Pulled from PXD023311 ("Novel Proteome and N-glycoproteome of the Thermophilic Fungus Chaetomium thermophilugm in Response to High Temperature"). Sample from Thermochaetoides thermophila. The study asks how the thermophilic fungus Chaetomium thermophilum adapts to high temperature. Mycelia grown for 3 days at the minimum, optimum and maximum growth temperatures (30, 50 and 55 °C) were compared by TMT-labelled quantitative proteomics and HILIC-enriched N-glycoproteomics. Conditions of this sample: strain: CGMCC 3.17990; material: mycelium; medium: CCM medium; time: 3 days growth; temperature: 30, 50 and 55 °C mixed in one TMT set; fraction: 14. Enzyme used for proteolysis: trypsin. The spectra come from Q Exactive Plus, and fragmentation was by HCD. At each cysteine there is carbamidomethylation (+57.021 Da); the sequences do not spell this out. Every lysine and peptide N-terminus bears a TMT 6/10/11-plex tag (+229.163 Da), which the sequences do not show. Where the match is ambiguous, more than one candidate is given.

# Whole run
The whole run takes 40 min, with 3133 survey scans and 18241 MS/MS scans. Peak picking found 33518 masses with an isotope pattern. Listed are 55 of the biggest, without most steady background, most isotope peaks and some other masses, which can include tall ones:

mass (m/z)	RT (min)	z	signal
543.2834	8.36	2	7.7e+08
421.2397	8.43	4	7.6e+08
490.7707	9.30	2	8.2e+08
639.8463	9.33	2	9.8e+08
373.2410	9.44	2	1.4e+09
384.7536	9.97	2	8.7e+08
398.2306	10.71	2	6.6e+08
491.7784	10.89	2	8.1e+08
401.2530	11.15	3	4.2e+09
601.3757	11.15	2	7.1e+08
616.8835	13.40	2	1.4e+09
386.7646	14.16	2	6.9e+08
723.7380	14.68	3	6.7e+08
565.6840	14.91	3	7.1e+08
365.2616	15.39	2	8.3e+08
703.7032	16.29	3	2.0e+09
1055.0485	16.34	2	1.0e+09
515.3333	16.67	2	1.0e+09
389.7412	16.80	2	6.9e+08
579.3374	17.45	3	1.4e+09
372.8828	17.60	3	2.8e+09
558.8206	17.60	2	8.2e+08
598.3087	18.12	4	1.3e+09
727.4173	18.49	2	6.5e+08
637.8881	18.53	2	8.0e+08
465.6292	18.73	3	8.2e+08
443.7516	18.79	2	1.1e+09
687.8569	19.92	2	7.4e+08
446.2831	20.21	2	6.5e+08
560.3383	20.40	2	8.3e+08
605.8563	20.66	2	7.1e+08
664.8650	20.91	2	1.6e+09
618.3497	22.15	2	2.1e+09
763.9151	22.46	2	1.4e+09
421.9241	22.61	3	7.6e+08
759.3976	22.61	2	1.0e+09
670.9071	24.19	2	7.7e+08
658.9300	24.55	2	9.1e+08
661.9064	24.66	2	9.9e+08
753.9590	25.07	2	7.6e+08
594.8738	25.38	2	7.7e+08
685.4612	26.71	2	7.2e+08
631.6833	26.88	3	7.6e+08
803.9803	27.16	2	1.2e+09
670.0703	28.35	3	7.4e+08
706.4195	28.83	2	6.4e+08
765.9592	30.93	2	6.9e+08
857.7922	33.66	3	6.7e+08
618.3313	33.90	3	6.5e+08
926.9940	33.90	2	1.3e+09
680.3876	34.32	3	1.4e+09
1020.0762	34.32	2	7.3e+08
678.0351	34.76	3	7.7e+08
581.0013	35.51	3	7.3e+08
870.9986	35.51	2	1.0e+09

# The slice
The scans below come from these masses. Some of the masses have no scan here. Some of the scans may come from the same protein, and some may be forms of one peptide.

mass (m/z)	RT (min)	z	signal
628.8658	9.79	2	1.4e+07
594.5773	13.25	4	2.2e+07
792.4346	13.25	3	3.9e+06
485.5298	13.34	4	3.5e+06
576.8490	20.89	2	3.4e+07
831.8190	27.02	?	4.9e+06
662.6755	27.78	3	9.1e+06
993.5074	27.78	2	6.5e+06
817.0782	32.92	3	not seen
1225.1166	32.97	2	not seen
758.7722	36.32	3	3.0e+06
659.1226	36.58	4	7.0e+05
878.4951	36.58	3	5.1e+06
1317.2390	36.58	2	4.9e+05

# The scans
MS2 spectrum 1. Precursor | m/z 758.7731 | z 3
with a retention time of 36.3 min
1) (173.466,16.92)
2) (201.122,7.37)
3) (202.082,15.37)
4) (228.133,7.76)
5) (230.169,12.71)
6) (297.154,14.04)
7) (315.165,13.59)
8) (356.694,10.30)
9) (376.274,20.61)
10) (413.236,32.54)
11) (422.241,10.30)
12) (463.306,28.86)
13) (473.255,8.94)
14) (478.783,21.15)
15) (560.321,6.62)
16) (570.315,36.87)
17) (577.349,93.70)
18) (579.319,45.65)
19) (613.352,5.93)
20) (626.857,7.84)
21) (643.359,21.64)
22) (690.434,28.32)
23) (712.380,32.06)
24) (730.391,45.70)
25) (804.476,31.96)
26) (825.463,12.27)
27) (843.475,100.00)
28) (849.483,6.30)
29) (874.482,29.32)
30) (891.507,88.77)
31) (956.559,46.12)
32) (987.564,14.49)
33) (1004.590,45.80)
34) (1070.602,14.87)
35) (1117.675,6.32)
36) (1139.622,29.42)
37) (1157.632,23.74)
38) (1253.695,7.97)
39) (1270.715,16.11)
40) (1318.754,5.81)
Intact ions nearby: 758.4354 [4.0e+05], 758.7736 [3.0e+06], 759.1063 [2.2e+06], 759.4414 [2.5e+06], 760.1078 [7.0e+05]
Candidate peptides:
1) AGDGLSLLNSLISNINSK 99%
Ions assigned: 201.122 -> int(LS); 202.082 -> int(NS); 228.133 -> int(LN); 230.169 -> tag ion; 297.154 -> int(LNS-H2O); 315.165 -> int(LNS); 376.274 -> y1; 463.306 -> y2; 473.255 -> b3; 560.321 -> y3-NH3; 577.349 -> y3; 643.359 -> b5; 690.434 -> y4; 712.380 -> b6-H2O; 730.391 -> b6; 804.476 -> y5; 825.463 -> b7-H2O; 843.475 -> b7; 874.482 -> y6-NH3; 891.507 -> y6; 956.559 -> b8; 1004.590 -> y7; 1070.602 -> b9; 1117.675 -> y8; 1139.622 -> b10-H2O; 1157.632 -> b10; 1253.695 -> b11-NH3; 1270.715 -> b11; 1318.754 -> y10

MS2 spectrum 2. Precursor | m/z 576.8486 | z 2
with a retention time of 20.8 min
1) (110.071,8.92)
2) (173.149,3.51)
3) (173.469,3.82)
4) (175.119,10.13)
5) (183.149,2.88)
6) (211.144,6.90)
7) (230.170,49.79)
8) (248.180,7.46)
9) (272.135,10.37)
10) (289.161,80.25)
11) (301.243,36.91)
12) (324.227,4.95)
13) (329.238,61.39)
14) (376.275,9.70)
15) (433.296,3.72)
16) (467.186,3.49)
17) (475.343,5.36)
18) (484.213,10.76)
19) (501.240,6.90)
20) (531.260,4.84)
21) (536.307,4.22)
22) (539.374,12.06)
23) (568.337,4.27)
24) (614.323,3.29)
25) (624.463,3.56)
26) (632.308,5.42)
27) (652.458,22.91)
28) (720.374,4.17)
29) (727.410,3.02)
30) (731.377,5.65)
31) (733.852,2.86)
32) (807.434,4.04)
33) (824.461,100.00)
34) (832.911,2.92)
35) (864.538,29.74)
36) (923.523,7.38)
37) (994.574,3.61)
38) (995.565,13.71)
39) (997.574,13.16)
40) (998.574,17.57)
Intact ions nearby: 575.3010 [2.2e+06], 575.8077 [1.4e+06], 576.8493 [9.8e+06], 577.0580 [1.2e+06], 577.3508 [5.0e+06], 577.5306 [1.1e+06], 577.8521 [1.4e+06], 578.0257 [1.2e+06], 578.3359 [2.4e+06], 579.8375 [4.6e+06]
Candidate peptides:
1) VPLLPDNR 99%
Ions assigned: 175.119 -> y1; 183.149 -> int(PL-CO); 211.144 -> int(PL); 230.170 -> tag ion; 272.135 -> y2-NH3; 289.161 -> y2; 301.243 -> a1; 324.227 -> int(PLL); 329.238 -> b1; 484.213 -> y4-NH3; 501.240 -> y4; 536.307 -> int(PLLPD); 539.374 -> b3; 568.337 -> precursor-NH3++; 614.323 -> y5; 624.463 -> a4; 652.458 -> b4; 727.410 -> y6; 807.434 -> y7-NH3; 824.461 -> y7; 864.538 -> b6

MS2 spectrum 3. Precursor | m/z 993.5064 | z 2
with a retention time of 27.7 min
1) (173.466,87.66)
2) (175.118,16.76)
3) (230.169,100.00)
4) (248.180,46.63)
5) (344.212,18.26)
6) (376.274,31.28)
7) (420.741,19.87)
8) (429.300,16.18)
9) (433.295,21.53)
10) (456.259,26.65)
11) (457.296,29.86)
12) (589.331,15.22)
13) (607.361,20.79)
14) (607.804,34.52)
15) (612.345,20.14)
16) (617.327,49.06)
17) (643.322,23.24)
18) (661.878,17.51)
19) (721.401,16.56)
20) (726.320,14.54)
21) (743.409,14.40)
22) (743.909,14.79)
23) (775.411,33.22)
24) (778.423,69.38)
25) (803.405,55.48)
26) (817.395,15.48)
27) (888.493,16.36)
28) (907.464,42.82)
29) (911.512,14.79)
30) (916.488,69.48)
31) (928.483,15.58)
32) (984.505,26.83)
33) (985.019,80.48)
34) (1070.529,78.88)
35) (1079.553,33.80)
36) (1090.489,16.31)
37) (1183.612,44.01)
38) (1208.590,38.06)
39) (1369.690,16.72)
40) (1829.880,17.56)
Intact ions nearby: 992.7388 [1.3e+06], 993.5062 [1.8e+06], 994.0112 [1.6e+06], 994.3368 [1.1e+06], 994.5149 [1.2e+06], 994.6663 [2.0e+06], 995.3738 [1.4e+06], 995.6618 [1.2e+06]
Candidate peptides:
1) GGLCWLYEGNSSGK 99%
Ions assigned: 230.169 -> tag ion; 344.212 -> b2; 376.274 -> y1; 429.300 -> a3; 433.295 -> y2; 457.296 -> b3; 589.331 -> a4; 607.361 -> y4; 617.327 -> b4; 721.401 -> y5; 775.411 -> a5; 778.423 -> y6; 803.405 -> b5; 888.493 -> a6; 907.464 -> y7; 916.488 -> b6; 984.505 -> precursor-H2O++; 1070.529 -> y8; 1079.553 -> b7; 1183.612 -> y9; 1208.590 -> b8; 1369.690 -> y10

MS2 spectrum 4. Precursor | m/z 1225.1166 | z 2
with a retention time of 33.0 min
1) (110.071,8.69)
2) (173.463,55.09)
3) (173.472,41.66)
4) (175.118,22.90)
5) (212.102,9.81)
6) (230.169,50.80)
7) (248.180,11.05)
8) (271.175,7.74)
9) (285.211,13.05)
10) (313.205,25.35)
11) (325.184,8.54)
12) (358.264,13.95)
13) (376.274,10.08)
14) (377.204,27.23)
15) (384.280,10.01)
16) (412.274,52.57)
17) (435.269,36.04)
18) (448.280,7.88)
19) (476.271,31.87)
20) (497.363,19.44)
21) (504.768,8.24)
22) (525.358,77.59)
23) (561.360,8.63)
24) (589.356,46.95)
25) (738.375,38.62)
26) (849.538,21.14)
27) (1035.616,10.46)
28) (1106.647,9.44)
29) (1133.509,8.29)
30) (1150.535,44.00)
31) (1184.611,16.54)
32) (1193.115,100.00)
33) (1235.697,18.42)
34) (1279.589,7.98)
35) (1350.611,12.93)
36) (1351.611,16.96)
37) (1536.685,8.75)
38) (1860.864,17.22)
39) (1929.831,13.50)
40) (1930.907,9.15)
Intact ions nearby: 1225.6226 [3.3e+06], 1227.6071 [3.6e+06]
Candidate peptides:
1) M(ox)VLPNLWAEPAEDSTDFIR 99%
Ions assigned: 175.118 -> y1; 230.169 -> tag ion; 271.175 -> y2-NH3; 325.184 -> int(LPN); 377.204 -> b1; 412.274 -> b2-CH4SO; 435.269 -> y3; 448.280 -> a2; 476.271 -> b2; 525.358 -> b3-CH4SO; 561.360 -> a3; 589.356 -> b3; 738.375 -> y6; 849.538 -> b6-CH4SO; 1035.616 -> b7-CH4SO; 1106.647 -> b8-CH4SO; 1133.509 -> y10-NH3; 1150.535 -> y10; 1193.115 -> precursor-CH4SO++; 1235.697 -> b9-CH4SO; 1350.611 -> y12; 1351.611 -> y12 isotope; 1536.685 -> y13; 1860.864 -> y16

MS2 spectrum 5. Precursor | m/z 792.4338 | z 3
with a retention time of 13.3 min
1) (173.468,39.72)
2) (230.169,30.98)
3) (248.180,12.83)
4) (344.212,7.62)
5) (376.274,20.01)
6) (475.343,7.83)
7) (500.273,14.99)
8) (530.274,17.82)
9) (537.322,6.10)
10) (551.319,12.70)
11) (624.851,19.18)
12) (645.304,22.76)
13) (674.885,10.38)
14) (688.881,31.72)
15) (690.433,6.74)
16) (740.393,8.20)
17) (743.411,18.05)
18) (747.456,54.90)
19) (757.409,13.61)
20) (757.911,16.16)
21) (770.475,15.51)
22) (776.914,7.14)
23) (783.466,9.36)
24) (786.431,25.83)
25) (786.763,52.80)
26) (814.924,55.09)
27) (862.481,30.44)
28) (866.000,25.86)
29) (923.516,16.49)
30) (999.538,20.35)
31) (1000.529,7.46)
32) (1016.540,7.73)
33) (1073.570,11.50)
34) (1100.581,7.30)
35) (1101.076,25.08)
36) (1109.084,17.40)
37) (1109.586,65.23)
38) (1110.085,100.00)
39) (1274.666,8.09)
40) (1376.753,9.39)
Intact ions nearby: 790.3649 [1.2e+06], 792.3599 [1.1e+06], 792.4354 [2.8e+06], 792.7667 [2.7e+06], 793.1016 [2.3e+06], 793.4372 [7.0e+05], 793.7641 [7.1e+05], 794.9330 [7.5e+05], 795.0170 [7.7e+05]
Candidate peptides:
1) NADDKVFQHN(deam)GGGTVK 99%
Ions assigned: 230.169 -> tag ion; 344.212 -> b1; 376.274 -> y1; 475.343 -> y2; 500.273 -> y8++; 530.274 -> b3; 551.319 -> b6++; 624.851 -> b7++; 645.304 -> b4; 688.881 -> b8++; 690.433 -> y5; 747.456 -> y6; 757.409 -> b9++; 757.911 -> b9++ isotope; 786.431 -> precursor-H2O+++; 786.763 -> precursor-NH3+++; 814.924 -> b10++; 862.481 -> y7; 866.000 -> y12++; 923.516 -> y13++; 999.538 -> y8; 1016.540 -> y15++; 1109.586 -> y9-H2O; 1274.666 -> y10; 1376.753 -> b8

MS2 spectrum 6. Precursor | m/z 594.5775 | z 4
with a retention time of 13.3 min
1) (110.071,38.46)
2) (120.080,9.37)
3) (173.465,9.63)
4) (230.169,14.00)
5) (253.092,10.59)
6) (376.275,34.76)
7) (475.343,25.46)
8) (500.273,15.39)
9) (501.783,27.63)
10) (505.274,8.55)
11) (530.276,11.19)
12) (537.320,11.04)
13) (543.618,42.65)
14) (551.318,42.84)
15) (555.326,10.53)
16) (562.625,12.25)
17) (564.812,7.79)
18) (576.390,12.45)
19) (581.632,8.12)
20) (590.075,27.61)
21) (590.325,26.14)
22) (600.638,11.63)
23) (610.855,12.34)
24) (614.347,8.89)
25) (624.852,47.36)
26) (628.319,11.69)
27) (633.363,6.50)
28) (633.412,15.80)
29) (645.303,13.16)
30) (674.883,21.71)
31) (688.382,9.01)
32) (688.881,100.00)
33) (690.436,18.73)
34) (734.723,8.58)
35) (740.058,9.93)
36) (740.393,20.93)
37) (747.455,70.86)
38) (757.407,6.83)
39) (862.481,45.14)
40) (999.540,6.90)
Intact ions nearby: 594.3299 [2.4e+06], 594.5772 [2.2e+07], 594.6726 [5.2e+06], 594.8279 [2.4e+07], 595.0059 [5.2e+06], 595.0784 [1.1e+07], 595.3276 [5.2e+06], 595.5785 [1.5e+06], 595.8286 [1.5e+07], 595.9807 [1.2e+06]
The same neutral mass as scan 5, at another charge and at about the same time. The peaks in common include that scan's b9++, y1, y2, y5, y6, y7, y8 and y8++.
Candidate peptides:
1) NADDKVFQHN(deam)GGGTVK 99%
Ions assigned: 110.071 -> immonium H; 120.080 -> immonium F; 230.169 -> tag ion; 253.092 -> int(HN(deam)); 376.275 -> y1; 475.343 -> y2; 500.273 -> y8++; 501.783 -> b5++; 505.274 -> b9+++; 530.276 -> b3; 543.618 -> b10+++; 551.318 -> b6++; 562.625 -> b11+++; 576.390 -> y3; 581.632 -> b12+++; 590.075 -> precursor-H2O++++; 590.325 -> precursor-NH3++++; 600.638 -> b13+++; 624.852 -> b7++; 633.412 -> y4; 645.303 -> b4; 688.881 -> b8++; 690.436 -> y5; 747.455 -> y6; 757.407 -> b9++; 862.481 -> y7; 999.540 -> y8

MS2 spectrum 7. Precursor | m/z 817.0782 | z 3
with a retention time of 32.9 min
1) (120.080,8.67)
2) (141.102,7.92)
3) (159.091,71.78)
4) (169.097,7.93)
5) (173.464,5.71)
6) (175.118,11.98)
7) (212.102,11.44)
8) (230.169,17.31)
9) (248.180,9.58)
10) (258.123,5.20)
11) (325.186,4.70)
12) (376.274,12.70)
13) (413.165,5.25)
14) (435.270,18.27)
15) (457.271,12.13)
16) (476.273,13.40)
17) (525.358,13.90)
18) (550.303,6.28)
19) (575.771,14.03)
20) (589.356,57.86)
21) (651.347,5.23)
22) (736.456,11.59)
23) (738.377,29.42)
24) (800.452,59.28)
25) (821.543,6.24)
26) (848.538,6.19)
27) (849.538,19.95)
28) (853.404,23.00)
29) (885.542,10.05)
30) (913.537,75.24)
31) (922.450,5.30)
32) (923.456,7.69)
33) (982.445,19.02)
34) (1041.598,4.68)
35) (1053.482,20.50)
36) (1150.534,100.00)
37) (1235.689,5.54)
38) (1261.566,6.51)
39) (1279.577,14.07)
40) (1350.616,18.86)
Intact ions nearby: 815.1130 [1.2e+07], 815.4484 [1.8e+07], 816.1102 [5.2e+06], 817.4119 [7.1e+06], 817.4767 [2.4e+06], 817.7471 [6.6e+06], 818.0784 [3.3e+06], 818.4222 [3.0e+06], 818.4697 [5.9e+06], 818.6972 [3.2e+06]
The same neutral mass as scan 4, at another charge and at about the same time. Recurring here: scan 4's b2, b3, y1, y3, y6, y10 and y12.
Candidate peptides:
1) M(ox)VLPNLWAEPAEDSTDFIR 99%
Ions assigned: 120.080 -> immonium F; 141.102 -> int(PA-CO); 159.091 -> immonium W; 169.097 -> int(PA); 175.118 -> y1; 212.102 -> int(PN); 230.169 -> tag ion; 258.123 -> int(WA); 325.186 -> int(LPN); 413.165 -> int(PAED); 435.270 -> y3; 476.273 -> b2; 525.358 -> b3-CH4SO; 575.771 -> y10++; 589.356 -> b3; 651.347 -> y5; 736.456 -> b5-CH4SO; 738.377 -> y6; 800.452 -> b5; 849.538 -> b6-CH4SO; 853.404 -> y7; 885.542 -> a6; 913.537 -> b6; 982.445 -> y8; 1053.482 -> y9; 1150.534 -> y10; 1235.689 -> b9-CH4SO; 1261.566 -> y11-H2O; 1279.577 -> y11; 1350.616 -> y12

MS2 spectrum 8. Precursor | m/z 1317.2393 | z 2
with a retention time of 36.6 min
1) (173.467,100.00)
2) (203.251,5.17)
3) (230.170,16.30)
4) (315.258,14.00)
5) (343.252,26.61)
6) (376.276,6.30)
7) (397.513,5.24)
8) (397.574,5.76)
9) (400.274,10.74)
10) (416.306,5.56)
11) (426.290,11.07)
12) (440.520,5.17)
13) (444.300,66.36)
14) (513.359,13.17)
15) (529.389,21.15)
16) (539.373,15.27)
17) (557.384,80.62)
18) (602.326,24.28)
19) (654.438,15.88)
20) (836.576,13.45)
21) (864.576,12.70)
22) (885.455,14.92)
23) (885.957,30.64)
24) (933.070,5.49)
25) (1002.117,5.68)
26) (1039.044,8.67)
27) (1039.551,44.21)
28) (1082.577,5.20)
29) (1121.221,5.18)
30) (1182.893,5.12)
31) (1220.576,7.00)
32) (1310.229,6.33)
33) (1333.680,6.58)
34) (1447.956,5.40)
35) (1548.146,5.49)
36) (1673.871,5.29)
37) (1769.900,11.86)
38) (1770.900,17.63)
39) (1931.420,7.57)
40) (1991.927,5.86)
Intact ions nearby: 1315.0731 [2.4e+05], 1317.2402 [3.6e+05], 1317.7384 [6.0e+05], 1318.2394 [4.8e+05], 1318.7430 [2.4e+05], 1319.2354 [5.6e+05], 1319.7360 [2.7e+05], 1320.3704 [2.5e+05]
Candidate peptides:
1) LTLPPLPPLELVGFAEDTAPSAR 90%
Ions assigned: 230.170 -> tag ion; 315.258 -> a1; 343.252 -> b1; 416.306 -> a2; 426.290 -> b2-H2O; 444.300 -> b2; 529.389 -> a3; 539.373 -> b3-H2O; 557.384 -> b3; 602.326 -> y6; 654.438 -> b4; 836.576 -> a6; 864.576 -> b6; 885.455 -> y17++; 885.957 -> y17++ isotope; 1039.044 -> y20++; 1220.576 -> y12; 1333.680 -> y13; 1769.900 -> y17; 1770.900 -> y17 isotope

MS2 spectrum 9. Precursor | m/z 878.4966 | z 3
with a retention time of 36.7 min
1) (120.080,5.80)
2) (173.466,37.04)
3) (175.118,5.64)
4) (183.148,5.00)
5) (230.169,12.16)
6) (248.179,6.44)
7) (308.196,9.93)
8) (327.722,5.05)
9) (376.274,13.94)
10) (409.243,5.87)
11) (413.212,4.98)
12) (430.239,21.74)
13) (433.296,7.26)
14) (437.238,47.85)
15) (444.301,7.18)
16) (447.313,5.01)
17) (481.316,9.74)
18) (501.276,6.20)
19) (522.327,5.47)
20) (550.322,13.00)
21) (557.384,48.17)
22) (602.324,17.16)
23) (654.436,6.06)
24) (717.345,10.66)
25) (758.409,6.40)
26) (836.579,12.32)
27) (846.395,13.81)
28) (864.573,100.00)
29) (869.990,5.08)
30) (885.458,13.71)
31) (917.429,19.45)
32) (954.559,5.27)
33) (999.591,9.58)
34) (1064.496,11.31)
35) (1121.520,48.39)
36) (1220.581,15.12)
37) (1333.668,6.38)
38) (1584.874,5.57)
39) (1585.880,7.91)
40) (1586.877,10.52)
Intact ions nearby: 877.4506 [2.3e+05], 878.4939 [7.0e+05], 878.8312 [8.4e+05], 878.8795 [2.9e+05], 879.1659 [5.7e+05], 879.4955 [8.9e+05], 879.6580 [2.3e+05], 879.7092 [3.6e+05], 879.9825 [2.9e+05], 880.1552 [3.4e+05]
Same neutral mass as scan 8, in a different charge state and at about the same time. The peaks in common include scan 8's b2, b3, b4, b6, y6, y12, y13 and y17++.
Candidate peptides:
1) LTLPPLPPLELVGFAEDTAPSAR 99%
Ions assigned: 120.080 -> immonium F; 175.118 -> y1; 230.169 -> tag ion; 308.196 -> int(LPP); 409.243 -> int(TLPP); 413.212 -> y4-NH3; 430.239 -> y4; 437.238 -> int(PPLE); 444.301 -> b2; 501.276 -> y5; 550.322 -> int(PPLEL); 557.384 -> b3; 602.324 -> y6; 654.436 -> b4; 717.345 -> y7; 836.579 -> a6; 846.395 -> y8; 864.573 -> b6; 885.458 -> y17++; 917.429 -> y9; 1064.496 -> y10; 1121.520 -> y11; 1220.581 -> y12; 1333.668 -> y13

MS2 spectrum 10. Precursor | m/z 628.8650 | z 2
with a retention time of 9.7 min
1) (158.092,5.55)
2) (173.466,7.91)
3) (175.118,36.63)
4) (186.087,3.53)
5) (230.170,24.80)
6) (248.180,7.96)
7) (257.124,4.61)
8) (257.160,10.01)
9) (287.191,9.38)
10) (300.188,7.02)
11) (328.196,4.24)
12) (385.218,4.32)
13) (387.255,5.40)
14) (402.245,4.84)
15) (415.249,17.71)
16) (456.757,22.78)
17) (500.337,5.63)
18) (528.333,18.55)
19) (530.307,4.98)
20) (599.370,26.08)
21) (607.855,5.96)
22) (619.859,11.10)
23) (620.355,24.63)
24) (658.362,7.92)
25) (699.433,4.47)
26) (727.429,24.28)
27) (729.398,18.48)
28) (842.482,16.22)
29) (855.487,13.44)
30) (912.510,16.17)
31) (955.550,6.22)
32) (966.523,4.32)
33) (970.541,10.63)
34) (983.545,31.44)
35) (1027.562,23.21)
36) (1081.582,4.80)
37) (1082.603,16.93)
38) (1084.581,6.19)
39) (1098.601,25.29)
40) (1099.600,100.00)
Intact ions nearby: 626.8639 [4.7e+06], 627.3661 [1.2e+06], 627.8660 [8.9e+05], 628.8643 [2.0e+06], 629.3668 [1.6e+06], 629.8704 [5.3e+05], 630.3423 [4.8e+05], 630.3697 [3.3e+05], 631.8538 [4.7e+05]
Candidate peptides:
1) GQLAQQGAVR 99%
Ions assigned: 158.092 -> y1-NH3; 175.118 -> y1; 186.087 -> int(QG); 230.170 -> tag ion; 257.124 -> int(QQ); 257.160 -> y2-NH3; 287.191 -> b1; 328.196 -> y3-NH3; 385.218 -> y4-NH3; 387.255 -> a2; 402.245 -> y4; 415.249 -> b2; 500.337 -> a3; 528.333 -> b3; 530.307 -> y5; 599.370 -> b4; 619.859 -> precursor-H2O++; 620.355 -> precursor-NH3++; 658.362 -> y6; 699.433 -> a5; 727.429 -> b5; 729.398 -> y7; 842.482 -> y8; 855.487 -> b6; 912.510 -> b7; 955.550 -> a8; 966.523 -> b8-NH3; 970.541 -> y9; 983.545 -> b8; 1082.603 -> b9

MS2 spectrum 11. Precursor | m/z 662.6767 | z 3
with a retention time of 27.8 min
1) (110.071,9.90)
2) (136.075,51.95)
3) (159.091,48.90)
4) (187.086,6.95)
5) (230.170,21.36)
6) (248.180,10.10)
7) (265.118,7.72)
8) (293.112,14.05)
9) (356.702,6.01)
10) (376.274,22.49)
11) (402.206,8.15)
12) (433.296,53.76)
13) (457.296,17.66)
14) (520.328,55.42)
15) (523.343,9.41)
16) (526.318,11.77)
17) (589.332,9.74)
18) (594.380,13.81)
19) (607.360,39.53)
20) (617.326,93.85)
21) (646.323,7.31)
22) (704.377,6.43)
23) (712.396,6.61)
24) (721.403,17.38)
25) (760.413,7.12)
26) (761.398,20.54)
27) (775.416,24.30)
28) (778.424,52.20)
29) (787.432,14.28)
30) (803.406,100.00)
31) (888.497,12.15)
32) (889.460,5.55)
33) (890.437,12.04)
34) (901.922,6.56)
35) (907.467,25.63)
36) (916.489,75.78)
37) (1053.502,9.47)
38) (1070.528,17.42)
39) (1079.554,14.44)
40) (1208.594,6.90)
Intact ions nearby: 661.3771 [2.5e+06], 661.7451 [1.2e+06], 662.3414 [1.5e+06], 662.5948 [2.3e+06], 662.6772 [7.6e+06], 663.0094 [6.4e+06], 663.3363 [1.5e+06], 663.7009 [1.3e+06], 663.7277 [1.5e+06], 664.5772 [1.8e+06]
The same neutral mass as scan 3, in a different charge state and at about the same time. Shared peaks include scan 3's b8, y1, y2, y4, y5, y6, y7 and y8.
Candidate peptides:
1) GGLCWLYEGNSSGK 99%
Ions assigned: 136.075 -> immonium Y; 159.091 -> immonium W; 230.170 -> tag ion; 265.118 -> int(YE-CO); 293.112 -> int(YE); 376.274 -> y1; 433.296 -> y2; 457.296 -> b3; 520.328 -> y3; 589.332 -> a4; 607.360 -> y4; 617.326 -> b4; 704.377 -> y5-NH3; 721.403 -> y5; 760.413 -> y6-H2O; 761.398 -> y6-NH3; 778.424 -> y6; 803.406 -> b5; 888.497 -> a6; 889.460 -> y7-H2O; 890.437 -> y7-NH3; 907.467 -> y7; 916.489 -> b6; 1053.502 -> y8-NH3; 1070.528 -> y8; 1079.554 -> b7; 1208.594 -> b8

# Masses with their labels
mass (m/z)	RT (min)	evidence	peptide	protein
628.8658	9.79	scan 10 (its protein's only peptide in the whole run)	GQLAQQGAVR	UNC-45/Cro1/She4 central domain-containing protein (G0RXV7) (rests on one peptide)
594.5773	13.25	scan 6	NADDKVFQHN(deam)GGGTVK	Pectate lyase (G0SBA7)
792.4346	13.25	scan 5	NADDKVFQHN(deam)GGGTVK	Pectate lyase (G0SBA7)
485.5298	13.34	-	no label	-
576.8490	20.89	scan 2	VPLLPDNR	Uncharacterized protein (G0SEA2)
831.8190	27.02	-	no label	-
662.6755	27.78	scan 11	GGLCWLYEGNSSGK	Pectate lyase (G0SBA7)
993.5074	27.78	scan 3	GGLCWLYEGNSSGK	Pectate lyase (G0SBA7)
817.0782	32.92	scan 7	M(ox)VLPNLWAEPAEDSTDFIR	Uncharacterized protein (G0SEA2)
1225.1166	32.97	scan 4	M(ox)VLPNLWAEPAEDSTDFIR	Uncharacterized protein (G0SEA2)
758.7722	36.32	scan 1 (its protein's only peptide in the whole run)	AGDGLSLLNSLISNINSK	ATP-dependent DNA helicase II subunit 1 (G0S575) (rests on one peptide)
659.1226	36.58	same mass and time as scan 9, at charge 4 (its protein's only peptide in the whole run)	LTLPPLPPLELVGFAEDTAPSAR	Oxidation resistance protein 1 (G0SB07) (rests on one peptide)
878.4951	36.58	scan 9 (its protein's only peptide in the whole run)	LTLPPLPPLELVGFAEDTAPSAR	Oxidation resistance protein 1 (G0SB07) (rests on one peptide)
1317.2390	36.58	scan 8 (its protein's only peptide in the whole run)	LTLPPLPPLELVGFAEDTAPSAR	Oxidation resistance protein 1 (G0SB07) (rests on one peptide)

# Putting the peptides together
- Scans 2, 4 and 7: 2 peptides of Uncharacterized protein (CTHT_0063030, G0SEA2, Chaetomium thermophilum). These scans cover residues 105-131 of its 231 residues.
- Scans 3, 5, 6 and 11: 2 peptides of Pectate lyase (CTHT_0049540, G0SBA7, Chaetomium thermophilum). These scans cover residues 160-175 and 237-250 of its 274 residues.